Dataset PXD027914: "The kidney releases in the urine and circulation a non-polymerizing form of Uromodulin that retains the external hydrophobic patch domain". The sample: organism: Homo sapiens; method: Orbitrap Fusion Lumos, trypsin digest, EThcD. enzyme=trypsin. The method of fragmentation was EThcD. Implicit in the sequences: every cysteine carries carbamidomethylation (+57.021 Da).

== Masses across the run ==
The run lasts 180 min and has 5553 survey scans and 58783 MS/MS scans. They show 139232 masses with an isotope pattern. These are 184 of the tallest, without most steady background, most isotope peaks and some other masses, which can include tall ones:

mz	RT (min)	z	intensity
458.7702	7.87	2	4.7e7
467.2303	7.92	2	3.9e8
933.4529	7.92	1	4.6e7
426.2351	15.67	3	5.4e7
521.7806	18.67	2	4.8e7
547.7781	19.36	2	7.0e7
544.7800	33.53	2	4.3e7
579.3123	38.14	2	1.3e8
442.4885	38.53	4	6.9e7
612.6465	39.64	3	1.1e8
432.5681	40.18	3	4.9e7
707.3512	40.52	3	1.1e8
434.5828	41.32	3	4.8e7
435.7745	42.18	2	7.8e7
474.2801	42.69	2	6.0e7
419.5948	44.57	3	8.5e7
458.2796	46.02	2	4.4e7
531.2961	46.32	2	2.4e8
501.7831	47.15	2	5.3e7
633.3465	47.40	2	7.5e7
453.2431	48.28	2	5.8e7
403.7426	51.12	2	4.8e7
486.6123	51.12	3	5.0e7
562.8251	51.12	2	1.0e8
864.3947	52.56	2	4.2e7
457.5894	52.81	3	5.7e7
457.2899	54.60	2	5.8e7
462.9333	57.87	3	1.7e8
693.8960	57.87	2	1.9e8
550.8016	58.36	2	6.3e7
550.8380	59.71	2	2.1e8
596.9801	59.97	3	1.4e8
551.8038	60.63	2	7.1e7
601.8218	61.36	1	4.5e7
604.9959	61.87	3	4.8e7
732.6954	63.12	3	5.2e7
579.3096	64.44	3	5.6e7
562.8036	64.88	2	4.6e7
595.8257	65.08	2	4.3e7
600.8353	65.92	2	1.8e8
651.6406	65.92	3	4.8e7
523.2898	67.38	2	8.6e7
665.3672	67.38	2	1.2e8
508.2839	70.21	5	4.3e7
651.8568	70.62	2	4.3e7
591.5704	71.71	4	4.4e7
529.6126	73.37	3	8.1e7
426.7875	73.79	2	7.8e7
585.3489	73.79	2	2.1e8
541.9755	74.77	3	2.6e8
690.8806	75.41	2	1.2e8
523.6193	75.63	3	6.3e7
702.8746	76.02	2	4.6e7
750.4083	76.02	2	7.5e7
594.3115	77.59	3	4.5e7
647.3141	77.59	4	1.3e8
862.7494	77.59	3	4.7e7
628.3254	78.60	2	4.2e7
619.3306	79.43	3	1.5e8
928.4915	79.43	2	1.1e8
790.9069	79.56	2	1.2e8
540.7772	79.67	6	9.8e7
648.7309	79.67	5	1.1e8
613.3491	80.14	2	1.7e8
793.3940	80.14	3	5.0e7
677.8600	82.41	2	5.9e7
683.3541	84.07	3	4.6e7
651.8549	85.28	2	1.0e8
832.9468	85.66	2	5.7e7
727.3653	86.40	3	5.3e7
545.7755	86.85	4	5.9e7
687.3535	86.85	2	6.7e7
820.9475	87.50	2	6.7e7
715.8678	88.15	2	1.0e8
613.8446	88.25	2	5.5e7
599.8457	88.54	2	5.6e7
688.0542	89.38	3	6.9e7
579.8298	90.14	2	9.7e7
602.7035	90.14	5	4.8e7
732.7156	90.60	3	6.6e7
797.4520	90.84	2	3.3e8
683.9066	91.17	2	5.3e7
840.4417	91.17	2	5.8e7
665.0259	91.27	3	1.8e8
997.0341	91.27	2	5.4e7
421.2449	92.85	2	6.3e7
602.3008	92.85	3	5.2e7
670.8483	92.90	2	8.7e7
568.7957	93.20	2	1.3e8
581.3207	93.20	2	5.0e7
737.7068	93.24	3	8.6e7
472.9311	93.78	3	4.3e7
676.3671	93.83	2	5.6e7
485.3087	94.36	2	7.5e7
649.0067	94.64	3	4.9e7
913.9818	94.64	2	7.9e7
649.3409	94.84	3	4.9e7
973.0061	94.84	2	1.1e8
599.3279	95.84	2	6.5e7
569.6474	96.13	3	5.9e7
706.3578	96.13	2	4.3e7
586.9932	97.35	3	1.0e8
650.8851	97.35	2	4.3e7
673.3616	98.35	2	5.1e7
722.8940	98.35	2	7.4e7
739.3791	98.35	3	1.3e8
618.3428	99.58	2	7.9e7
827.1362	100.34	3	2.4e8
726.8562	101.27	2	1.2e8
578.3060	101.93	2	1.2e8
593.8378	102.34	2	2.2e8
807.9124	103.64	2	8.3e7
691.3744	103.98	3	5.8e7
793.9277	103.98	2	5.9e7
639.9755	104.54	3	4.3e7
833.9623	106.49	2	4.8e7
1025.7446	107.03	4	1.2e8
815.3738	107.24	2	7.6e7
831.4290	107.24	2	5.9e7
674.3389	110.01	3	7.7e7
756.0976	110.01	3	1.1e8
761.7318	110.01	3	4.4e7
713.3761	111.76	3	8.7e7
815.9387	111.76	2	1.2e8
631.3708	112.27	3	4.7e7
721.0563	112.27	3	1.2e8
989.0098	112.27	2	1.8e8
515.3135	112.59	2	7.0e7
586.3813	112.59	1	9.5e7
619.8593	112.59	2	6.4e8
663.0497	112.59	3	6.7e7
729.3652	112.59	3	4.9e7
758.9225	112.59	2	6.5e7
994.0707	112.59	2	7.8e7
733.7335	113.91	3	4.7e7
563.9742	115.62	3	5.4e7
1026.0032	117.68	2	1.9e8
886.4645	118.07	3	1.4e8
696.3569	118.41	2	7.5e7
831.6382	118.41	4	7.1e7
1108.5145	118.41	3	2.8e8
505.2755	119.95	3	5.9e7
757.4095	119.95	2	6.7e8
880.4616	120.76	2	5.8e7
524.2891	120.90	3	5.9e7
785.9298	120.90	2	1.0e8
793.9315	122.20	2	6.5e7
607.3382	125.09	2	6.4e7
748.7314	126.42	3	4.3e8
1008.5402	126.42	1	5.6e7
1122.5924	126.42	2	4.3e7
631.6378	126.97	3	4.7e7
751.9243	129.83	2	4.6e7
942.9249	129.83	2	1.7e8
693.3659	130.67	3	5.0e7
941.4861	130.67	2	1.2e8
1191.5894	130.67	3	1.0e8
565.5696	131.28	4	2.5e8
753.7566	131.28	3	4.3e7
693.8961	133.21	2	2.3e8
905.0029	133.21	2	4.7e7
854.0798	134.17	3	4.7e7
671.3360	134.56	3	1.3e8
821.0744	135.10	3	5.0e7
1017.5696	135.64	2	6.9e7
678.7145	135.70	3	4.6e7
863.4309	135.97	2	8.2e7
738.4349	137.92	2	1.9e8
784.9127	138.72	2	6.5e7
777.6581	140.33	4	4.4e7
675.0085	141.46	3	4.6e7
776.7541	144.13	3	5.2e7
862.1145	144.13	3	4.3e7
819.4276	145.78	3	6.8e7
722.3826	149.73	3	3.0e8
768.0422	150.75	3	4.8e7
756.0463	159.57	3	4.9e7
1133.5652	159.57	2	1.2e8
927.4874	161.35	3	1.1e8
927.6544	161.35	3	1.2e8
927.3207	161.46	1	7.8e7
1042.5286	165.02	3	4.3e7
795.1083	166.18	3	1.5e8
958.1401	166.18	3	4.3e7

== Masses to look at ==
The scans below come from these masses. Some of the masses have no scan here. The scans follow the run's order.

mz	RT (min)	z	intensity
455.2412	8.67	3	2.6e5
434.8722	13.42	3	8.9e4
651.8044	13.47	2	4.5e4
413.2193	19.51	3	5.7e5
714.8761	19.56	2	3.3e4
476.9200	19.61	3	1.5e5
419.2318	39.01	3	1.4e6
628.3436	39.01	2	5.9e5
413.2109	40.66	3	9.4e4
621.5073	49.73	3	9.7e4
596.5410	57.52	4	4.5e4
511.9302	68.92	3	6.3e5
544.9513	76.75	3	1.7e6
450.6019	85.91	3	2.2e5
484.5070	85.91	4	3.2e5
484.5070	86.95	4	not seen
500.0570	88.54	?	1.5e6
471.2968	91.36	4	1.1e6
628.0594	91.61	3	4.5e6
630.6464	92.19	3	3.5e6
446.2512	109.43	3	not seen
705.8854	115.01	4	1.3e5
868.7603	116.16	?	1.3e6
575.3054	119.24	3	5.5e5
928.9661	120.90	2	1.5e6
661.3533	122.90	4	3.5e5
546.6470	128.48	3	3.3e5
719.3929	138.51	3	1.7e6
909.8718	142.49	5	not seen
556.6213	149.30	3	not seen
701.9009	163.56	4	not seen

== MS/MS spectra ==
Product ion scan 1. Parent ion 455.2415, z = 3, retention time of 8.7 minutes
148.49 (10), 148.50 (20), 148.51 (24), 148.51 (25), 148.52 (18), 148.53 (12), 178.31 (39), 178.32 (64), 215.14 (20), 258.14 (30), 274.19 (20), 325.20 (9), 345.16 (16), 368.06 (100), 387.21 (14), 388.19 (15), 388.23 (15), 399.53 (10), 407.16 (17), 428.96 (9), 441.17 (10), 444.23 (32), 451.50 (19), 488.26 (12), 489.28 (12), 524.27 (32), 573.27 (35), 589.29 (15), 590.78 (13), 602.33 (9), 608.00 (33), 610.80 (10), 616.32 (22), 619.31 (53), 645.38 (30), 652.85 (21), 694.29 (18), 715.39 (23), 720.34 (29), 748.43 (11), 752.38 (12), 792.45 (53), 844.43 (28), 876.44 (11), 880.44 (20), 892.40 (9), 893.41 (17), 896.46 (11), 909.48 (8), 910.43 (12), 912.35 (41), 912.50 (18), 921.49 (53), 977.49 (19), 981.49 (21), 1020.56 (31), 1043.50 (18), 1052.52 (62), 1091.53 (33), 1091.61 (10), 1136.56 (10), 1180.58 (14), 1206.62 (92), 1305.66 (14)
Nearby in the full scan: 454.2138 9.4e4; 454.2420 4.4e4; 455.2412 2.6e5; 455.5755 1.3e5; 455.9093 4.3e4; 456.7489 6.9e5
Annotated peaks: y_5+ = 589.29; z_3+ +ADR = 345.16; z_4+ +V = 444.23; z_5+ +E = 573.27; z_6+ +F = 720.34; z_7+ +R = 876.44; z_8+ +T = 977.49; z_9+ +N = 1091.53; c_2+ +KQ = 274.19; c_3+ +N = 388.23; c_4+ +T = 489.28; c_5+ +R = 645.38; c_6+ +F = 792.45; c_7+ +E = 921.49; c_8+ +V = 1020.56; c_10+ +AD = 1206.62
Call: KQNTRFEVADR
How sure: very strong, 99%

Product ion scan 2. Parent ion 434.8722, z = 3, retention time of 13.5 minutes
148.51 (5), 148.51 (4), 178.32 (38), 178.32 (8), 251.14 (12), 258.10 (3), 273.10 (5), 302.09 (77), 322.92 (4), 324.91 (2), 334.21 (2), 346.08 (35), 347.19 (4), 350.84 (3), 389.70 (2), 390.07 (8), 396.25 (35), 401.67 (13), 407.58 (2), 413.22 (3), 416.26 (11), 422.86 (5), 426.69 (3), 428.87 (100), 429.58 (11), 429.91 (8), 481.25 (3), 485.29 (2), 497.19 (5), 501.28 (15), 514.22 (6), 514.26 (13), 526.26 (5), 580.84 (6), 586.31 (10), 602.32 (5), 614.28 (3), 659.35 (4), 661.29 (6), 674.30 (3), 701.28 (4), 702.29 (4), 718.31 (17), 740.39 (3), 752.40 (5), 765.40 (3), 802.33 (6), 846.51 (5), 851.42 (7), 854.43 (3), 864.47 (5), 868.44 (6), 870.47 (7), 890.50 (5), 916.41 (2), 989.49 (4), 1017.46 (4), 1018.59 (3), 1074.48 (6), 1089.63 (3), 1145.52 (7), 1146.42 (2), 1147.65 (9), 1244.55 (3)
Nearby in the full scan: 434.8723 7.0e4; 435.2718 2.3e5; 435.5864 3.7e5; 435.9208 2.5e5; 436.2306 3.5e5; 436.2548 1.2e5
Annotated peaks: y_5+ = 501.28; y_5++ = 251.14; y_6+ +T = 602.32; y_7+ +G = 659.35; z_6+ = 586.31; z_10+ = 989.49; b_4+ = 497.19; b_6+ +FG = 701.28; b_7+ +T = 802.33; b_7++ = 401.67; c_4+ = 514.22; c_5+ +F = 661.29; c_6+ +G = 718.31; c_8+ +TP = 916.41; c_9+ +T = 1017.46; c_10+ +G = 1074.48; c_11+ +A = 1145.52; parent-H2O+++ = 428.87
Call: HCAQFGTPTGAR
How sure: very strong, 99%

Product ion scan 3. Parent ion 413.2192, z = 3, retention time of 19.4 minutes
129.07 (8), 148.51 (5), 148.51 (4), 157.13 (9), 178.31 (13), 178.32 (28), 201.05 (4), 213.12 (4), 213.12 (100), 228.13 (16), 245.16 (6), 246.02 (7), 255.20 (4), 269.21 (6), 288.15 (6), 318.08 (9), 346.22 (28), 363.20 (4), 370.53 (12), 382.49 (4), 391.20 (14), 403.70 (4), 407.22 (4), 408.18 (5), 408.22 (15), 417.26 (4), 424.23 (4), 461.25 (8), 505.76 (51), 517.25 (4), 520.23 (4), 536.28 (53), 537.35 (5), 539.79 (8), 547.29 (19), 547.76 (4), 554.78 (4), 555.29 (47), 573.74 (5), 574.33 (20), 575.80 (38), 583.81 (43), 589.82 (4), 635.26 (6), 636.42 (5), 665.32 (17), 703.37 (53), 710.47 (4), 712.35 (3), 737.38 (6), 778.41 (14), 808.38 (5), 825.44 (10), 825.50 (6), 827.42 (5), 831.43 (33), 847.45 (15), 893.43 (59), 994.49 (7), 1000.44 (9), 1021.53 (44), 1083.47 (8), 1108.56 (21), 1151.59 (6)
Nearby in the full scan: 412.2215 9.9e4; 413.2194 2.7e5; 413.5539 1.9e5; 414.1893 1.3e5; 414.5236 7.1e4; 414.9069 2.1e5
Annotated peaks: y_7+ = 847.45; y_7++ = 424.23; y_8++ +Y = 505.76; y_9++ +V = 555.29; y_9+++ = 370.53; y_10++ +G = 583.81; z_3+ +KSK = 346.22; z_4+ +D = 461.25; z_5+ +L = 574.33; z_6+ +E = 703.37; z_7+ +Q = 831.43; z_8+ +Y = 994.49; z_9++ +V = 547.29; z_10++ +G = 575.80; b_2+ +AG = 129.07; b_3+ +V = 228.13; b_4+ +Y = 391.20; c_3+ +AGV = 245.16; c_4+ +Y = 408.22; c_5+ +Q = 536.28; c_6+ +E = 665.32; c_7+ +L = 778.41; c_8+ +D = 893.43; c_9+ +K = 1021.53; c_10+ +S = 1108.56; c_10++ = 554.78; z_10+H+ = 1151.59; a_4+ = 363.20; parent-H2O+++ = 407.22
Call: AGVYQELDKSK
How sure: very strong, 99%

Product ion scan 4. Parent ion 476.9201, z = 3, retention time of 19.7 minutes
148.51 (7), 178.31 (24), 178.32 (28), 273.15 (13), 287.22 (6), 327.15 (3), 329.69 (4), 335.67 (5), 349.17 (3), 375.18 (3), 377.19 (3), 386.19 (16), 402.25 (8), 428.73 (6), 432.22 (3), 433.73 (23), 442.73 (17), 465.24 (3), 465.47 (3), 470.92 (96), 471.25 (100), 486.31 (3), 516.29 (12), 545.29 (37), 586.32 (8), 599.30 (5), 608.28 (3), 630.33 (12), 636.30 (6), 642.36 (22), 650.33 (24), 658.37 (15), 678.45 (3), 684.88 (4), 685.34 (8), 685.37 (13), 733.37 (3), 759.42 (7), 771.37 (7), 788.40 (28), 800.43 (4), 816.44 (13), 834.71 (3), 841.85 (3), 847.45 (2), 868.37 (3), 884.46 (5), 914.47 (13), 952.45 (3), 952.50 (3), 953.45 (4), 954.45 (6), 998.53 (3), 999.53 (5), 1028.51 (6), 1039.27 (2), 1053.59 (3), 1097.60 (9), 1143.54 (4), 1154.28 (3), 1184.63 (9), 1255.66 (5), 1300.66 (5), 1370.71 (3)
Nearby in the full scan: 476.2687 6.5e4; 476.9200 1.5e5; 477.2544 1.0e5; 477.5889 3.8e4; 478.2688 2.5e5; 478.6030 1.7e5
Annotated peaks: y_3+ +SDK = 349.17; y_5+ +PV = 545.29; y_5++ = 273.15; y_6+ +L = 658.37; y_6++ = 329.69; y_7+ +T = 759.42; y_8+ +G = 816.44; z_4+ = 432.22; z_6+ +LP = 642.36; z_8+ +GT = 800.43; z_9+ +N = 914.47; z_10+ +N = 1028.51; z_11+ +D = 1143.54; b_6++ = 335.67; b_7+ +T = 771.37; b_7++ = 386.19; b_8+ +L = 884.46; b_8++ = 442.73; c_2+ +LR = 287.22; c_3+ +D = 402.25; c_4+ +N = 516.29; c_5+ +N = 630.33; c_7+ +GT = 788.40; c_9+ +LP = 998.53; c_10+ +V = 1097.60; c_11+ +S = 1184.63; c_12++ +D = 650.33; b_6-NH3++ = 327.15; b_7-H2O++ = 377.19; b_8-H2O++ = 433.73; parent-H2O+++ = 470.92; parent-H2O+++ 13C = 471.25
Call: LRDNNGTLPVSDK
How sure: very strong, 99%

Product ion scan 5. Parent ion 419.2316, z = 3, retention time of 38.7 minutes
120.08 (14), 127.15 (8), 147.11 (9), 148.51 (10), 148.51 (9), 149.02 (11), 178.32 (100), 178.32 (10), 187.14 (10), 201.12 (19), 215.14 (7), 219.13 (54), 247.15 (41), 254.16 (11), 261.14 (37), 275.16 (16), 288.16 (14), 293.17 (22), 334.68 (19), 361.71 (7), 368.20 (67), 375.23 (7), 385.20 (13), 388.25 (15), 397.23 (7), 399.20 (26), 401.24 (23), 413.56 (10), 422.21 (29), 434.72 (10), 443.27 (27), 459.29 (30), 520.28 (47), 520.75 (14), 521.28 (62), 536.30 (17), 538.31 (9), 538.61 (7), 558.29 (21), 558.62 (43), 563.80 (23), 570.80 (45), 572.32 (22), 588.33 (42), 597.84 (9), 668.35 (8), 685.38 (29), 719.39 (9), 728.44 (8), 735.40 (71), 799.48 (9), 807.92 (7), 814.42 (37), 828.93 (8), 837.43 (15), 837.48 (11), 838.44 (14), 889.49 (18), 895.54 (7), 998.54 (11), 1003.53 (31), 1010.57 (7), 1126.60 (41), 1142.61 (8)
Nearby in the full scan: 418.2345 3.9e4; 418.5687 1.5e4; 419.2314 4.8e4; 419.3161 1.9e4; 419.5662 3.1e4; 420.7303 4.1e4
Annotated peaks: y_1+ +K = 147.11; y_3+ +IQ = 388.25; y_4+ +A = 459.29; y_5+ +E = 588.33; y_6+ +F = 735.40; z_4+ = 443.27; z_5+ +E = 572.32; z_6+ +F = 719.39; z_8+ +AV = 889.49; z_9+ +N = 1003.53; z_10++ +H = 570.80; b_4+ = 422.21; b_5+ +V = 521.28; b_5++ = 261.14; b_6+ +F = 668.35; b_6++ = 334.68; b_7++ +E = 399.20; b_8++ +A = 434.72; c_2+ +VH = 254.16; c_3+ +N = 368.20; c_5+ +AV = 538.31; c_6+ +F = 685.38; c_7+ +E = 814.42; c_9+ +AI = 998.54; c_10+ +Q = 1126.60; c_10++ = 563.80; parent-NH3+++ = 413.56; imm. F = 120.08
Call: VHNAVFEAIQK
How sure: very strong, 99%

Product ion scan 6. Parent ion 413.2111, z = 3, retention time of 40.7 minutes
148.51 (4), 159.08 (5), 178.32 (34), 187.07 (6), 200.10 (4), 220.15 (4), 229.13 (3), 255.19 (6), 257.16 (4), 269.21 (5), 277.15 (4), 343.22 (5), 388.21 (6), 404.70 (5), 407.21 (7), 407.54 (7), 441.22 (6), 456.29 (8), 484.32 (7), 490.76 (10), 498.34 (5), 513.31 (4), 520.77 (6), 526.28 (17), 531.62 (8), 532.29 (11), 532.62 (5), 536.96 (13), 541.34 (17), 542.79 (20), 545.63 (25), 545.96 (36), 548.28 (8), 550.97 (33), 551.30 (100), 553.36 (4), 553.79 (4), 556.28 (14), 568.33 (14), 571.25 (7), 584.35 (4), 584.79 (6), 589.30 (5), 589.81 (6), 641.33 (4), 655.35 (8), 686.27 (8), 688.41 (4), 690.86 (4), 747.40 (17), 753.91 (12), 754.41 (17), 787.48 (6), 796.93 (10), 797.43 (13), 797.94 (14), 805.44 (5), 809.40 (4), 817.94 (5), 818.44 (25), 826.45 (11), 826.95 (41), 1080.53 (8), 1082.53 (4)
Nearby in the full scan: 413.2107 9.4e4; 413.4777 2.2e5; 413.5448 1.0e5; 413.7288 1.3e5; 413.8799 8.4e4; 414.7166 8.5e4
Annotated peaks: y_4+ = 456.29; y_9++ = 526.28; z_3+ +AIR = 343.22; z_5+ +LP = 553.36; z_7+ +HD = 805.44; z_10++ +ATE = 553.79; b_2+ +DA = 187.07; c_5+ = 571.25; c_6+ +D = 686.27; c_10+ = 1080.53; a_2+ = 159.08; parent-H2O+++ = 407.21; parent-H2O+++ 13C = 407.54
Call: DATEHDLPAIR
How sure: strong, 90%

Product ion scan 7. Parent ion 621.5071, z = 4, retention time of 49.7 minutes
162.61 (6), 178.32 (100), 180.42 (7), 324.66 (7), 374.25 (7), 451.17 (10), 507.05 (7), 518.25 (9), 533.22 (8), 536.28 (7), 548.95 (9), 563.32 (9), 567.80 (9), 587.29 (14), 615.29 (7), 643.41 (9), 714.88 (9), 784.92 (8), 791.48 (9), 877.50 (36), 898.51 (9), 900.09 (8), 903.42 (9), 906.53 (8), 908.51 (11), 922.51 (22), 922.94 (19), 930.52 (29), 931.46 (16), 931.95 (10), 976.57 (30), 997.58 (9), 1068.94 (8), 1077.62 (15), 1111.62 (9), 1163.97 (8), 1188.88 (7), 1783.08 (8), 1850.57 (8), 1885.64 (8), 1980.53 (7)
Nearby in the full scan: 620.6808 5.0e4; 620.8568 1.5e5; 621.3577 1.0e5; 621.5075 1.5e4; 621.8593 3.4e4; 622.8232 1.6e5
Annotated peaks: none made
Call: not identified

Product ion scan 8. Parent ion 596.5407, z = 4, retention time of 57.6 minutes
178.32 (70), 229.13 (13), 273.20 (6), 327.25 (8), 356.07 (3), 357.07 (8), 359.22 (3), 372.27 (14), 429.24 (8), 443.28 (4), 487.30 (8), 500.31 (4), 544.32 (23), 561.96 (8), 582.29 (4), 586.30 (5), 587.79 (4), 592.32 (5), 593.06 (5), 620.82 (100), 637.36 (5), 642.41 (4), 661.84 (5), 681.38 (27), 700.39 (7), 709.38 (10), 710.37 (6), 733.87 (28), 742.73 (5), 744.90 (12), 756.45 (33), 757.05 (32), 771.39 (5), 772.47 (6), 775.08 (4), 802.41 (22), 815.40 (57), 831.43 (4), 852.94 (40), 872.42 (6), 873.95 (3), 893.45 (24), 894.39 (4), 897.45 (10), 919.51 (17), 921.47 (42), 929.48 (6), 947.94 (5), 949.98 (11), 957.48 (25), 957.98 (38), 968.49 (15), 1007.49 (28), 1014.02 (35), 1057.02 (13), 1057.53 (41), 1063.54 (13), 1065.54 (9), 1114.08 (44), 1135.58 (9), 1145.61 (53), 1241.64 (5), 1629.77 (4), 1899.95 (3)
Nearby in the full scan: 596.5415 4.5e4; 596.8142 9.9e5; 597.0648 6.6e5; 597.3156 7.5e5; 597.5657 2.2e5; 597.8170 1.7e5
Annotated peaks: none made
Call: not identified

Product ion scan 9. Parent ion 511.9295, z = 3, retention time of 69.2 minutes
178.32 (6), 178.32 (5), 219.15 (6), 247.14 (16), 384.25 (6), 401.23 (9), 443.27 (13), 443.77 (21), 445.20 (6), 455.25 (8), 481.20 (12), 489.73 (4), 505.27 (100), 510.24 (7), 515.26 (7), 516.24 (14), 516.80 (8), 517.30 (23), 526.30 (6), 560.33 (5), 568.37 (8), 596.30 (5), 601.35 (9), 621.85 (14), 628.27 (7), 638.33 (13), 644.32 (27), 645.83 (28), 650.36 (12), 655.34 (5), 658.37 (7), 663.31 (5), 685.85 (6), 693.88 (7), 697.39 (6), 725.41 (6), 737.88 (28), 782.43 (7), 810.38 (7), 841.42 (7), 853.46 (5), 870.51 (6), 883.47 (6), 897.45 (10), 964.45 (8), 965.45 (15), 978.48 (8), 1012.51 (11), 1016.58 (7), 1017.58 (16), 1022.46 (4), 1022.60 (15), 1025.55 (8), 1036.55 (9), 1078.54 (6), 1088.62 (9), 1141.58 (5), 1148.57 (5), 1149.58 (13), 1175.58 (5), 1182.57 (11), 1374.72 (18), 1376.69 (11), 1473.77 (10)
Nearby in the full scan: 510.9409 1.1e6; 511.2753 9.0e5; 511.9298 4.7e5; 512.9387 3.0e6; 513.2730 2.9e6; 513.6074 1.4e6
Annotated peaks: y_4+ = 515.26; y_11++ = 644.32; z_6+ = 725.41; z_7+ +G = 782.43; z_8+ +D = 897.45; z_9+ +K = 1025.55; z_12++ +VMD = 685.85; b_2+ +FV = 247.14; c_4+ = 510.24; c_5+ +K = 638.33; c_7+ +DG = 810.38; c_9+ +IL = 1036.55; c_12+ +DPQ = 1376.69; z_10+H+ = 1141.58; a_2+ = 219.15
Call: FVMDKDGILDPQR
How sure: very strong, 99%

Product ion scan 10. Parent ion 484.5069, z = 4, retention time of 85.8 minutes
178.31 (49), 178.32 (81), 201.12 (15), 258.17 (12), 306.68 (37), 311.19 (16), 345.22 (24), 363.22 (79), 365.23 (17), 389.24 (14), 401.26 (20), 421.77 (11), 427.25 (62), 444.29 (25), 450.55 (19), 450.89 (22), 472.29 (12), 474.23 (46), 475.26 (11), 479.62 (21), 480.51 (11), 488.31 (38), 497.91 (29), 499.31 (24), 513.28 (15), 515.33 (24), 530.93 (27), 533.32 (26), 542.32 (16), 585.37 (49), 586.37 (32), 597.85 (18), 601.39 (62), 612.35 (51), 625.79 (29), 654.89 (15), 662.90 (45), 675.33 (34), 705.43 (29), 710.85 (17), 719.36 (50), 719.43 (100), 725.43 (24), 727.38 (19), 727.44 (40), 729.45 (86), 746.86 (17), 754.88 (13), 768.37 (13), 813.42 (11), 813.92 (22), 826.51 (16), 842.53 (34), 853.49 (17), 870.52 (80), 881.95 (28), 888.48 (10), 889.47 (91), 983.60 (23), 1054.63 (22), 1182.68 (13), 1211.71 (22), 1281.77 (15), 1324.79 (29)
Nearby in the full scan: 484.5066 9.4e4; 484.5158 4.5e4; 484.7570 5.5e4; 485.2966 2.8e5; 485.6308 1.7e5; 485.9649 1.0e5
Annotated peaks: y_3+ +IGR = 345.22; y_4+ +V = 444.29; y_5+ +A = 515.33; y_5++ = 258.17; y_6+ +A = 586.37; z_5+ = 499.31; z_17++ = 813.42; z_18++ +H = 881.95; b_12++ = 625.79; b_13++ +V = 675.33; b_13+++ = 450.55; b_14++ +A = 710.85; b_14+++ = 474.23; b_15+++ +A = 497.91; b_16+++ +V = 530.93; c_2+ +RH = 311.19; c_7+ = 768.37; c_14++ = 719.36; c_15++ +A = 754.88; c_18++ +VIG = 889.47; b_13+++ 13C = 450.89
Call: RHTGPSDALDAEVAAVIGR
How sure: weak, 50%
Could also be: RHTGPSDALDAEVAAVLGR [weak, 50%]
Further peaks fit a co-eluting peptide: RVQEVLQLVELK (3+, m/z 485.30): y_3+ = 389.24; y_4+ = 488.31; b_4+ = 513.28; y_5+ = 601.39; b_5+ = 612.35; b_6+ = 725.43; y_6+ = 729.45; y_7+ = 842.53; b_7+ = 853.49

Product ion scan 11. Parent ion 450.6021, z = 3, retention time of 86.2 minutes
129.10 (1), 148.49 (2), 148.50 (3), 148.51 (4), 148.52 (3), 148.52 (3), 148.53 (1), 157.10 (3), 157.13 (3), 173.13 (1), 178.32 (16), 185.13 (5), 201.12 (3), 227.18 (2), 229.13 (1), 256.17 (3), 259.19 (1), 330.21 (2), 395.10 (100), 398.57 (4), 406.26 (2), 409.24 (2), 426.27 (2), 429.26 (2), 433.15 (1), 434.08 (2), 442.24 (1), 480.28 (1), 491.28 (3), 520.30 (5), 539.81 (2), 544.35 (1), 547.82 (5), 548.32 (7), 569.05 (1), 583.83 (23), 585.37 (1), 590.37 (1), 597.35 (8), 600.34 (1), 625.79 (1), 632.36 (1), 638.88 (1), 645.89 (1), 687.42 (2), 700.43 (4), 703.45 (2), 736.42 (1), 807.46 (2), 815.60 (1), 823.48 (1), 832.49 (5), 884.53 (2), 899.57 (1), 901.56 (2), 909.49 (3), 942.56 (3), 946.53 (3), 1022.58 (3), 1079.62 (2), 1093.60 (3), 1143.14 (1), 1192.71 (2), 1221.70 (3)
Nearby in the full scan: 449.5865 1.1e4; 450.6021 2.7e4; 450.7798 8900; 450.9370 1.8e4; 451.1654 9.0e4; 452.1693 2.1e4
Annotated peaks: y_7+ = 823.48; y_9++ +AS = 491.28; y_10++ +L = 547.82; y_11++ +V = 597.35; y_11+++ = 398.57; z_3+ +HLR = 409.24; z_6+ +LVD = 736.42; z_7+ +A = 807.46; z_10++ +LAS = 539.81; z_12++ +VV = 638.88; b_2+ +GV = 157.10; b_3+ +V = 256.17; c_6+ = 544.35; c_10+ = 942.56; c_11+ +H = 1079.62; c_12+ +L = 1192.71; a_2+ = 129.10; y_10++ 13C = 548.32
Call: GVVLASALVDHLR
How sure: strong, 90%

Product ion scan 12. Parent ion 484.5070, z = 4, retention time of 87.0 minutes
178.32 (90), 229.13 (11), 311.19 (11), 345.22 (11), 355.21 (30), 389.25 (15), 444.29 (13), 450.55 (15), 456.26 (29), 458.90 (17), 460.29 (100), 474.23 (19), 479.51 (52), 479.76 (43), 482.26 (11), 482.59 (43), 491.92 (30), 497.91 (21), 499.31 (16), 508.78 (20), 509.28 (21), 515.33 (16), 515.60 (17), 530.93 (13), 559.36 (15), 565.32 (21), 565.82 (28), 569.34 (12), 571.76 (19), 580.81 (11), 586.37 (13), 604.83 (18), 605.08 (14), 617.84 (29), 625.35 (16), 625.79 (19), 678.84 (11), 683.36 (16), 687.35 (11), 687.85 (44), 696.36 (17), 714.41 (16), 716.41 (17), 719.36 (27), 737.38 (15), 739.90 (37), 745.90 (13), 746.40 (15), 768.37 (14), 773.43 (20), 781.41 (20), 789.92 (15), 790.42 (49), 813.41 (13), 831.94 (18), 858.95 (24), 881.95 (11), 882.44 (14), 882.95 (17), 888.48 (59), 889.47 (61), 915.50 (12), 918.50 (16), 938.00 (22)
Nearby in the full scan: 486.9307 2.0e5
Annotated peaks: y_3+ +IGR = 345.22; y_4+ +V = 444.29; y_5+ +A = 515.33; y_6+ +A = 586.37; z_5+ = 499.31; z_17++ = 813.41; z_18++ +H = 881.95; b_12++ = 625.79; b_13+++ +V = 450.55; b_14+++ +A = 474.23; b_15+++ +A = 497.91; b_16+++ +V = 530.93; c_2+ +RH = 311.19; c_7+ = 768.37; c_14++ = 719.36; c_18++ = 889.47; y_6-NH3+ = 569.34; z_18++ 13C = 882.44; z_18++ 13C2 = 882.95
Call: RHTGPSDALDAEVAAVIGR
How sure: weak, 50%
Could also be: RHTGPSDALDAEVAAVLGR [weak, 50%]

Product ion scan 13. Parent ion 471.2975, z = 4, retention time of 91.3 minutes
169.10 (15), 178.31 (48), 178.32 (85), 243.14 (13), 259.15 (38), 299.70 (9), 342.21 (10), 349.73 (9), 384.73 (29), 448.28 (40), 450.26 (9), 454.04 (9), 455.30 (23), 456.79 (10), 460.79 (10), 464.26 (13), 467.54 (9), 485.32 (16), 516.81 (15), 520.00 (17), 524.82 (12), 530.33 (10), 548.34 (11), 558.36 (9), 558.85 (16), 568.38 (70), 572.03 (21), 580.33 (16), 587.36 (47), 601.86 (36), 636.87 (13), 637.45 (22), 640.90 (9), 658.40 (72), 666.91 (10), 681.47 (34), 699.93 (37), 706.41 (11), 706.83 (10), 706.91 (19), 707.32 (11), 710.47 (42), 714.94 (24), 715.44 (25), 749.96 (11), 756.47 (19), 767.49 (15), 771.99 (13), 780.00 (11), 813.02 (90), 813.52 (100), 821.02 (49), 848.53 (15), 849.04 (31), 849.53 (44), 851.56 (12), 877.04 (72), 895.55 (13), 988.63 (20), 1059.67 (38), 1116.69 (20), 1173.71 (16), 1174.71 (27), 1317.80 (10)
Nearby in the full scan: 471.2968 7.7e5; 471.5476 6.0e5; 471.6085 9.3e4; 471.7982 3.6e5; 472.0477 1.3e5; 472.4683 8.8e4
Annotated peaks: y_6++ = 299.70; y_11++ = 524.82; y_16+++ = 520.00; y_18+++ +GV = 572.03; z_3+ +AGK = 259.15; z_5+ +LI = 485.32; z_7+ +KP = 710.47; z_8+ +G = 767.49; z_10+ +AG = 895.55; z_10++ = 448.28; z_11++ +H = 516.81; z_13++ +LG = 601.86; z_14++ +L = 658.40; z_15++ +L = 714.94; z_17++ +VL = 821.02; z_18++ +G = 849.53; b_2+ +AP = 169.10; c_3+ +APG = 243.14; c_4+ +V = 342.21; c_5+ +L = 455.30; c_6+ +L = 568.38; c_7+ +L = 681.47; c_9+ +LG = 851.56; c_10+ +H = 988.63; c_11+ +A = 1059.67; c_11++ = 530.33; c_12+ +G = 1116.69; c_12++ = 558.85; c_13+ +G = 1173.71; c_13++ = 587.36; c_15++ +KP = 699.93; c_16++ +L = 756.47; c_17++ +I = 813.02; c_18++ +A = 848.53; c_19++ +G = 877.04; z_15++ 13C = 715.44; c_17++ 13C = 813.52
Call: APGVLLLLGHAGGKPLIAGK
How sure: moderate, 75%
Could also be: APGVLLLIGHAGGKPLIAGK [very weak, 25%]

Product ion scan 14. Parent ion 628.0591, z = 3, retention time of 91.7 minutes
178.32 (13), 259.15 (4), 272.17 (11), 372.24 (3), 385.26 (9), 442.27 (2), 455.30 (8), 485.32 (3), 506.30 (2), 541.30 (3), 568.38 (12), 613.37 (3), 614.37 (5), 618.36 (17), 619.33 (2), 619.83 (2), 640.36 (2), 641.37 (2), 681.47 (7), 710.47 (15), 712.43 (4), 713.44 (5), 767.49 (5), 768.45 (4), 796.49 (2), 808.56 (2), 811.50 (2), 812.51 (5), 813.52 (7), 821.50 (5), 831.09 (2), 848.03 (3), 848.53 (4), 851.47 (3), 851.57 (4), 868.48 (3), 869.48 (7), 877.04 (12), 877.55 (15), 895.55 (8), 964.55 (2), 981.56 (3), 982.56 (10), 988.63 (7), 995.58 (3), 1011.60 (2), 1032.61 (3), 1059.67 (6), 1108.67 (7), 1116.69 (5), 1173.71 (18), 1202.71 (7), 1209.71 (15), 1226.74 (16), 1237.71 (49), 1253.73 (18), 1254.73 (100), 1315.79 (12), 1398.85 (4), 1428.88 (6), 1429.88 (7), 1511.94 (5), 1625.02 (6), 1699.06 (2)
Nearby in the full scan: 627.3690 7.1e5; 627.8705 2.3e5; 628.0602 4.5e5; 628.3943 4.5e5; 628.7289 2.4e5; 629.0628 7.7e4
Annotated peaks: z_3+ +AGK = 259.15; z_4+ +I = 372.24; z_5+ +L = 485.32; z_7+ +KP = 710.47; z_8+ +G = 767.49; z_10+ +AG = 895.55; z_11+ +H = 1032.61; z_13+ +LG = 1202.71; z_14+ +L = 1315.79; z_15+ +L = 1428.88; c_5+ = 455.30; c_6+ +L = 568.38; c_7+ +L = 681.47; c_9+ +LG = 851.57; c_10+ +H = 988.63; c_11+ +A = 1059.67; c_12+ +G = 1116.69; c_13+ +G = 1173.71; c_15+ +KP = 1398.85; c_16+ +L = 1511.94; c_17+ +I = 1625.02; c_18++ +A = 848.53; c_19++ +G = 877.04; z_15+H+ = 1429.88; z_18+H+ = 1699.06; c_19++ 13C = 877.55
Call: APGVLLLLGHAGGKPLIAGK
How sure: moderate, 75%
Could also be: APGVLLLIGHAGGKPLIAGK [very weak, 25%]
Further peaks fit a co-eluting peptide: ELAQVVEVLPR (2+, m/z 626.87): y_2+ = 272.17; y_3+ = 385.26; b_5+ = 541.30; y_5+ = 613.37; b_6+ = 640.36; y_6+ = 712.43; y_7+ = 811.50; b_8+ = 868.48; b_9+ = 981.56

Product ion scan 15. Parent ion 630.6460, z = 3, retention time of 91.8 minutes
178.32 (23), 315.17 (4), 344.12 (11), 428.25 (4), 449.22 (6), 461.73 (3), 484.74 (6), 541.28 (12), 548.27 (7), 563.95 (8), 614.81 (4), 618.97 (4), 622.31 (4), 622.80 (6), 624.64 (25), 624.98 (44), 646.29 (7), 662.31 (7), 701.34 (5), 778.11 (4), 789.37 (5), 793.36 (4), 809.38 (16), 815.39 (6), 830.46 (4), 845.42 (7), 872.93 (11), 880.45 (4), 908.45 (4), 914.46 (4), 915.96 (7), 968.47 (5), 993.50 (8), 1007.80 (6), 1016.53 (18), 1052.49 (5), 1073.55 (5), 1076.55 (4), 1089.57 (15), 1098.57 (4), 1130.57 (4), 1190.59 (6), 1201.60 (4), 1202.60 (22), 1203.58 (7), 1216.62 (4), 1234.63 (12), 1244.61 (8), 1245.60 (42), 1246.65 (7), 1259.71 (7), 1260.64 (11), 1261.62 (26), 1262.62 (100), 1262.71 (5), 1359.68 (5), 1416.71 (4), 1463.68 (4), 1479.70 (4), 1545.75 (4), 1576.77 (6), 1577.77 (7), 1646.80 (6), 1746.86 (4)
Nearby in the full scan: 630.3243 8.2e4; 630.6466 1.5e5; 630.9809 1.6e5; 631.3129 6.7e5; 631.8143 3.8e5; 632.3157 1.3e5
Annotated peaks: y_5+ = 548.27; y_6+ +N = 662.31; y_7+ +F = 809.38; y_8++ +I = 461.73; y_9+ +A = 993.50; y_14+ = 1479.70; y_16++ +PL = 845.42; y_16+++ = 563.95; z_6+ = 646.29; z_7+ +F = 793.36; z_10+ +VAI = 1076.55; z_11+ +N = 1190.59; z_14+ +DAS = 1463.68; z_15+ +L = 1576.77; z_17++ +AP = 872.93; b_10+ = 968.47; c_3+ +EAP = 315.17; c_4+ +L = 428.25; c_7+ +DAS = 701.34; c_8+ +N = 815.39; c_9+ +V = 914.46; c_11+ +AI = 1098.57; c_13+ +FN = 1359.68; c_14+ +G = 1416.71; c_15+ +E = 1545.75; c_16+ +T = 1646.80; z_15+H+ = 1577.77; parent-H2O+++ = 624.64; parent-NH3+++ = 624.98
Call: EAPLDASNVAIFNGETNK
How sure: very strong, 98%

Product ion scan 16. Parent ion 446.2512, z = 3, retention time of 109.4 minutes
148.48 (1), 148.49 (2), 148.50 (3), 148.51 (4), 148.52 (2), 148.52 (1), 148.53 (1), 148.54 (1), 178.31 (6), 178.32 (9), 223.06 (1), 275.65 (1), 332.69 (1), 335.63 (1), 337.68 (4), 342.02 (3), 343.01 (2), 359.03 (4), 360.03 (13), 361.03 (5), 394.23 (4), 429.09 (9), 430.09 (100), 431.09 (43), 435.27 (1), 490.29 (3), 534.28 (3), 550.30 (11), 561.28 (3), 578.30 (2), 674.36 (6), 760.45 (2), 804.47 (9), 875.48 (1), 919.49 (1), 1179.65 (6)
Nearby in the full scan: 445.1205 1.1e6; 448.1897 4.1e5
Annotated peaks: y_3+ +IFR = 435.27; y_4+ +D = 550.30; y_4++ = 275.65; z_4+ = 534.28; z_6+ +LI = 760.45; b_4+ = 561.28; b_5+ +L = 674.36; b_5++ = 337.68; b_6++ +I = 394.23; c_4+ = 578.30; c_6+ +LI = 804.47; c_7+ +D = 919.49; c_9+ +IF = 1179.65
Call: RFEQLIDIFR
How sure: very strong, 99%

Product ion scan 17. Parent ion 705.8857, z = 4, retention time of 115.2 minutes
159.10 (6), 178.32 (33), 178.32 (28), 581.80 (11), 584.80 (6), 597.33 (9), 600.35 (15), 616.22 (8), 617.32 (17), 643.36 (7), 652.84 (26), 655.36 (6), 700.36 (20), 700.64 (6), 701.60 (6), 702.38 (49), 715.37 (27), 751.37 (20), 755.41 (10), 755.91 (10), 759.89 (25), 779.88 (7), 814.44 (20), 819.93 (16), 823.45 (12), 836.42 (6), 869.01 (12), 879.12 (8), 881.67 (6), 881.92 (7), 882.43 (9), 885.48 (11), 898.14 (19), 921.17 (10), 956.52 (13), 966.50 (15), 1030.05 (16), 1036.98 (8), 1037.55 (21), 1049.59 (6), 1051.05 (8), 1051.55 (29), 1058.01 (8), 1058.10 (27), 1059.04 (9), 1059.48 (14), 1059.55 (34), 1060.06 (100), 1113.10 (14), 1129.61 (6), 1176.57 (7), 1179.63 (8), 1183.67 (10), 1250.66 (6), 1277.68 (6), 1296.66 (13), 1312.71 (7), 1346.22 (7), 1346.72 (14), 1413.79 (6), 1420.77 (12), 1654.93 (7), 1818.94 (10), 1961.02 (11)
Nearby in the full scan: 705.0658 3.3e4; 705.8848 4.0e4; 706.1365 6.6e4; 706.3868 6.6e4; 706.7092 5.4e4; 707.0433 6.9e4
Annotated peaks: z_14++ = 819.93; z_20++ = 1113.10; z_23++ +LDT = 1277.68; b_14++ = 755.41; c_5+ = 597.33; c_11+ = 1183.67; c_12+ +E = 1312.71; c_15+ +TLK = 1654.93; c_24++ = 1346.22; b_14++ 13C = 755.91; c_24++ 13C = 1346.72
Call: LHLDTLATTSLETLKLNYPDHPSLK
How sure: strong, 90%

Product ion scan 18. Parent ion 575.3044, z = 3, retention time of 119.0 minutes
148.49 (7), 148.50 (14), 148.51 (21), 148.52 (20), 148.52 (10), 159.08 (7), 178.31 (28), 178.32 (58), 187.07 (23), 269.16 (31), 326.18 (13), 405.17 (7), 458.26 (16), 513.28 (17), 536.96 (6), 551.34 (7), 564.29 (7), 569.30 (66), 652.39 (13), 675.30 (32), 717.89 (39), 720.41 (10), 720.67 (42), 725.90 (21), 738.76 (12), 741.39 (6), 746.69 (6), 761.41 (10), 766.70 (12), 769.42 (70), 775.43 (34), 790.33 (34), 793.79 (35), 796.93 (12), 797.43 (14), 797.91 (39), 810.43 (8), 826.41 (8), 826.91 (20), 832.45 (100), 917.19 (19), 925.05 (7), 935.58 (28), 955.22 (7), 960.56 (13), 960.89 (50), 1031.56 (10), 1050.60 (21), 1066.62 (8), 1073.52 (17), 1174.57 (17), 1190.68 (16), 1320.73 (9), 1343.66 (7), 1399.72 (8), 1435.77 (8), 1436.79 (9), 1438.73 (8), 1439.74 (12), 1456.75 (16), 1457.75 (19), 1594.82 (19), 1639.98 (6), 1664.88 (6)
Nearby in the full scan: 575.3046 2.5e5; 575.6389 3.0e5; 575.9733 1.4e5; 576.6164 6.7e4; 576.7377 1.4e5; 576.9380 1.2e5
Annotated peaks: y_10+ = 1066.62; y_14++ = 725.90; y_15++ +S = 769.42; y_15+++ = 513.28; y_16+++ +A = 536.96; z_5+ = 551.34; z_6+ +T = 652.39; z_9+ +AVL = 935.58; z_10+ +D = 1050.60; z_13+ +QAA = 1320.73; z_14++ +N = 717.89; z_15++ +S = 761.41; z_16++ +A = 796.93; b_2+ +DA = 187.07; c_4+ = 405.17; c_7+ +QAA = 675.30; c_8+ +D = 790.33; c_11+ +AVL = 1073.52; c_12+ +T = 1174.57; c_15+ +LIG = 1457.75; c_16+ +H = 1594.82; c_16++ = 797.91; y_12-H2O+ = 1190.68; z_2+H+ = 269.16; z_3+H+ = 326.18; c_14-H+ = 1399.72; c_15-H+ = 1456.75; a_2+ = 159.08; parent-H2O+++ = 569.30; z_16++ 13C = 797.43
Call: DASNQAADAVLTLIGHK
How sure: very strong, 99%

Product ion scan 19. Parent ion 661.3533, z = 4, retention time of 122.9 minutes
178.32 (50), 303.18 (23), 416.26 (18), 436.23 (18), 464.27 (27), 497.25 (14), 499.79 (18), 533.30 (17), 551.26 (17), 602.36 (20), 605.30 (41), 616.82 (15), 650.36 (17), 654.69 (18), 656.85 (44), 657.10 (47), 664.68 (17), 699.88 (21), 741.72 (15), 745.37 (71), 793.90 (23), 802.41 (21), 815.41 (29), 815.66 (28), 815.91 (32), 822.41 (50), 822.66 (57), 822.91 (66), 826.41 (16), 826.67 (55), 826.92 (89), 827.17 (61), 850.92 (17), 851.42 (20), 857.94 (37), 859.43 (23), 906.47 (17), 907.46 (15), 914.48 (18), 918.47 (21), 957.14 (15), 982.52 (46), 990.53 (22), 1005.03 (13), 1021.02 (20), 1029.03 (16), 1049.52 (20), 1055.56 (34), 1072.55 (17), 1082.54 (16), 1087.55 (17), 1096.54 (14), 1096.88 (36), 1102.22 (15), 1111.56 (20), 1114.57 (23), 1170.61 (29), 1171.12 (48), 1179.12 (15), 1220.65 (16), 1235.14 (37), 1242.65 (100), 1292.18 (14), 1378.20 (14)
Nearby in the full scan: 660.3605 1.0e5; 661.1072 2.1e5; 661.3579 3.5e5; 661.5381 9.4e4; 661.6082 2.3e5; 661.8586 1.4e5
Annotated peaks: y_14++ = 822.91; y_21++ = 1179.12; z_20++ = 1114.57; z_21++ +I = 1171.12; b_8++ = 464.27; b_9++ +A = 499.79; b_18+++ = 664.68; c_2+ +RE = 303.18; c_3+ +I = 416.26; c_5+ +VS = 602.36; c_18++ = 1005.03; c_19++ +T = 1055.56; y_21-NH3++ = 1170.61; y_22-NH3++ = 1235.14; parent-H2O++++ = 656.85; parent-NH3++++ = 657.10
Call: REIVSTQIANDLVNHMGITFVER
How sure: moderate, 80%

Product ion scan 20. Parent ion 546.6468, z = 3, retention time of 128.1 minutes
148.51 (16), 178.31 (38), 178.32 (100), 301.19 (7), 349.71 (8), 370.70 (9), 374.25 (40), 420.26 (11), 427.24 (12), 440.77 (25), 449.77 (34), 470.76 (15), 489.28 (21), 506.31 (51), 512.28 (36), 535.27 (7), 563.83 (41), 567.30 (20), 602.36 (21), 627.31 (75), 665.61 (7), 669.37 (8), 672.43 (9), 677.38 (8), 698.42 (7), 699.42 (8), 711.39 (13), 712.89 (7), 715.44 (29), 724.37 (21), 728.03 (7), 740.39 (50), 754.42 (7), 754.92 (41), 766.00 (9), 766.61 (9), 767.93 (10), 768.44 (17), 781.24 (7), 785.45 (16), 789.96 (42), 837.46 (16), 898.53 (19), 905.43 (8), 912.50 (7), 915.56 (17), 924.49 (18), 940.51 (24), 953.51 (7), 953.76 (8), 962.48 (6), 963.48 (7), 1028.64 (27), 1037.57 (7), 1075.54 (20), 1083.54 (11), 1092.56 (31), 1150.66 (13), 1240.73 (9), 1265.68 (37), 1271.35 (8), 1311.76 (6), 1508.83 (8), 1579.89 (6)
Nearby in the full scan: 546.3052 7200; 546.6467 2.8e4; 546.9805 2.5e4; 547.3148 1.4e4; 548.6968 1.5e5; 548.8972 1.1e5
Annotated peaks: y_3+ +PGK = 301.19; y_5+ +PN = 512.28; y_6+ +D = 627.31; y_7+ +L = 740.39; y_7++ = 370.70; y_8++ +I = 427.24; y_9+ +S = 940.51; y_9++ = 470.76; z_7+ = 724.37; z_8+ +I = 837.46; z_9+ +S = 924.49; z_10+ +I = 1037.57; z_11+ +I = 1150.66; z_12+ +D = 1265.68; z_13++ +R = 711.39; z_14++ +L = 767.93; b_6+ = 698.42; b_6++ = 349.71; b_7+ +S = 785.45; b_8+ +I = 898.53; b_8++ = 449.77; b_9++ +L = 506.31; b_10++ +D = 563.83; c_3+ +SLR = 374.25; c_4+ +D = 489.28; c_5+ +I = 602.36; c_6+ +I = 715.44; c_8+ +SI = 915.56; c_9+ +L = 1028.64; c_11+ +DP = 1240.73; c_14+ +NPG = 1508.83; c_14++ = 754.92; b_8-H2O++ = 440.77; z_14++ 13C = 768.44
Call: SLRDIISILDPNPGK
How sure: very strong, 99%

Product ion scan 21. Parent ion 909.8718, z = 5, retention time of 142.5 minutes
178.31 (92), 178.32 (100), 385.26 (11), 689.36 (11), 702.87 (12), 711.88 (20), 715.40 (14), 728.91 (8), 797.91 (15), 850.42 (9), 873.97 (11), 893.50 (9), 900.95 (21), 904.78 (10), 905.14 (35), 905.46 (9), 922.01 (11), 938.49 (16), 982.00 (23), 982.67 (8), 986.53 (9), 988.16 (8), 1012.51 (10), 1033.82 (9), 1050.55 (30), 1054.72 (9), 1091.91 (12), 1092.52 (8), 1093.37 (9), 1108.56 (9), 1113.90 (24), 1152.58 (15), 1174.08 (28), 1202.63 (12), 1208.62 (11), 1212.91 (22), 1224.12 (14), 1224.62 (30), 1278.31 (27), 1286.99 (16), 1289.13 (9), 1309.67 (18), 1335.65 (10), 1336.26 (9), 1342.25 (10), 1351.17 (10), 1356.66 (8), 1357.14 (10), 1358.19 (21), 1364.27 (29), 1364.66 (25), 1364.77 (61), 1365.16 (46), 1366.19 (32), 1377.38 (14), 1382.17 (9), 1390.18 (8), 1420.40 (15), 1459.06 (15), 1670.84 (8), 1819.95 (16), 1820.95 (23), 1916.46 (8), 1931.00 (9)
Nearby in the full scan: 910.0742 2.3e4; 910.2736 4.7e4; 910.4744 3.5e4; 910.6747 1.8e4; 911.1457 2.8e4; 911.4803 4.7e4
Annotated peaks: none made
Call: not identified

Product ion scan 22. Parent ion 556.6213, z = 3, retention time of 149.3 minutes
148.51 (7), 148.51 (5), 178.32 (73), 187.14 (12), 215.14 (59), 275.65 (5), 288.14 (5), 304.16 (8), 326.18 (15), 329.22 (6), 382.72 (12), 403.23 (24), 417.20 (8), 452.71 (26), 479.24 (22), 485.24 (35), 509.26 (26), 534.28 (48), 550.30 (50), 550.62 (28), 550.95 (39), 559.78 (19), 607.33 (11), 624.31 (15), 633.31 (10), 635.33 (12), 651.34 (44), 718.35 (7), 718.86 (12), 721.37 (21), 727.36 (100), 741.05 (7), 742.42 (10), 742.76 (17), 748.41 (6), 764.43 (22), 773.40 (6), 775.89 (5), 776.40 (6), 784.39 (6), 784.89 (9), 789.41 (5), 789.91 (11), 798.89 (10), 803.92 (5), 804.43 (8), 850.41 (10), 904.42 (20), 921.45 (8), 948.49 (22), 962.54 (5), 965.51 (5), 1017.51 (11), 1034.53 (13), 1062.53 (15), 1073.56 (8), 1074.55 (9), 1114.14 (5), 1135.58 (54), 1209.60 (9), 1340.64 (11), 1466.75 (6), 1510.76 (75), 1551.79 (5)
Annotated peaks: y_2+ +ER = 304.16; y_3+ +V = 403.23; y_4+ +F = 550.30; y_4++ = 275.65; y_5+ +T = 651.34; y_5++ = 326.18; y_6+ +L = 764.43; y_6++ = 382.72; y_12++ = 727.36; y_12+++ = 485.24; z_2+ +ER = 288.14; z_4+ +FV = 534.28; z_5+ +T = 635.33; z_6+ +L = 748.41; z_8+ +EA = 948.49; z_9+ +N = 1062.53; z_10+ +F = 1209.60; z_11+ +M = 1340.64; z_13++ +LP = 775.89; b_2+ +TL = 215.14; b_8+ = 904.42; b_9+ +L = 1017.51; c_3+ +TLP = 329.22; c_5+ +MF = 607.33; c_6+ +N = 721.37; c_7+ +E = 850.41; c_8+ +A = 921.45; c_9+ +L = 1034.53; c_10+ +T = 1135.58; c_13+ +FVE = 1510.76; y_12-H2O++ = 718.35; z_13+H+ = 1551.79; a_2+ = 187.14; parent-H2O+++ = 550.62; parent-H2O+++ 13C = 550.95; y_12-H2O++ 13C = 718.86; z_13++ 13C = 776.40
Call: TLPMFNEALTFVER
How sure: very strong, 99%

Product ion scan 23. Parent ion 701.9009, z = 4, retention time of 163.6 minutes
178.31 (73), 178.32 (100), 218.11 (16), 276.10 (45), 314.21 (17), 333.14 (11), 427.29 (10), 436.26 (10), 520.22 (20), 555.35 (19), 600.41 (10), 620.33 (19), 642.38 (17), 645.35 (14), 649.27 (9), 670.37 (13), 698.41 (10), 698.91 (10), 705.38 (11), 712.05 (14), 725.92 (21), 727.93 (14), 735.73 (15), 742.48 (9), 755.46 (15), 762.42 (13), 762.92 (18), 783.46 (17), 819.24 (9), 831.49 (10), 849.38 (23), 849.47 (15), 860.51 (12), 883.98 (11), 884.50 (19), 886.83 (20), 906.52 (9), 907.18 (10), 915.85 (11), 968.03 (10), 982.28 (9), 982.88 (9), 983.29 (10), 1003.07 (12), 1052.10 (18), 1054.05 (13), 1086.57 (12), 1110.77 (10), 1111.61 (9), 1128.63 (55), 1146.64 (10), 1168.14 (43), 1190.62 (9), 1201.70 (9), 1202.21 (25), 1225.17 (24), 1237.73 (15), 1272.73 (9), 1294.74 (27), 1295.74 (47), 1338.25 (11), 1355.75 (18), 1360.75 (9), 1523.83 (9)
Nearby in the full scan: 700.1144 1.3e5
Annotated peaks: y_5+ = 600.41; y_7+ +AA = 742.48; y_8++ +E = 436.26; y_13++ = 698.41; y_15++ +VA = 783.46; z_14++ = 725.92; z_17++ +AVV = 860.51; z_20++ +AVD = 1003.07; z_24++ = 1201.70; z_26++ +DA = 1294.74; z_27+++ +E = 906.52; b_13++ = 620.33; b_15++ +VA = 705.38; b_22+++ = 712.05; b_23+++ +A = 735.73; b_27+++ = 886.83; c_2+ +AE = 218.11; c_3+ +D = 333.14; c_6+ +ALK = 645.35; c_11+ = 1086.57; c_14+ +AVV = 1355.75; c_16+ +AP = 1523.83; c_16++ = 762.42; c_18++ +DK = 883.98; c_23++ = 1111.61; c_24++ +L = 1168.14; c_25++ +N = 1225.17; c_27++ +LI = 1338.25; y_13++ 13C = 698.91; c_16++ 13C = 762.92
Call: AEDALKVGAVDAVVAPDKLAEAALNLIK
How sure: very strong, 99%

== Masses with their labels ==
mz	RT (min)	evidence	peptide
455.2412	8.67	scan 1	KQNTRFEVADR
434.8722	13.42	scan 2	HCAQFGTPTGAR
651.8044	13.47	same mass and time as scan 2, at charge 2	HCAQFGTPTGAR
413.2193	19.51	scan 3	AGVYQELDKSK
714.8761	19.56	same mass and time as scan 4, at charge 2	LRDNNGTLPVSDK
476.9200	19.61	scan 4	LRDNNGTLPVSDK
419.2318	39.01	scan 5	VHNAVFEAIQK
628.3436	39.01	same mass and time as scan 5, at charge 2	VHNAVFEAIQK
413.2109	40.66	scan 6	DATEHDLPAIR
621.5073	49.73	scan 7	unknown
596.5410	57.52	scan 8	unknown
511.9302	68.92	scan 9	FVMDKDGILDPQR
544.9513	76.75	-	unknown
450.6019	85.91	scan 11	GVVLASALVDHLR
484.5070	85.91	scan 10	RHTGPSDALDAEVAAVIGR (I or L uncertain)
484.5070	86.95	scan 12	RHTGPSDALDAEVAAVIGR (I or L uncertain)
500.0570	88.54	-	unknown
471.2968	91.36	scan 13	APGVLLLLGHAGGKPLIAGK (I or L uncertain)
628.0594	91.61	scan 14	APGVLLLLGHAGGKPLIAGK (I or L uncertain)
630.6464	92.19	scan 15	EAPLDASNVAIFNGETNK
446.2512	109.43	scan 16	RFEQLIDIFR
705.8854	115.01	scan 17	LHLDTLATTSLETLKLNYPDHPSLK
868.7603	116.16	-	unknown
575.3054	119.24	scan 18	DASNQAADAVLTLIGHK
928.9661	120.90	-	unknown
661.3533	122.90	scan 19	REIVSTQIANDLVNHMGITFVER (uncertain)
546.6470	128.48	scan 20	SLRDIISILDPNPGK
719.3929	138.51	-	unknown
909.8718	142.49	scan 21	unknown
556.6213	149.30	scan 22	TLPMFNEALTFVER
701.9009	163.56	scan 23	AEDALKVGAVDAVVAPDKLAEAALNLIK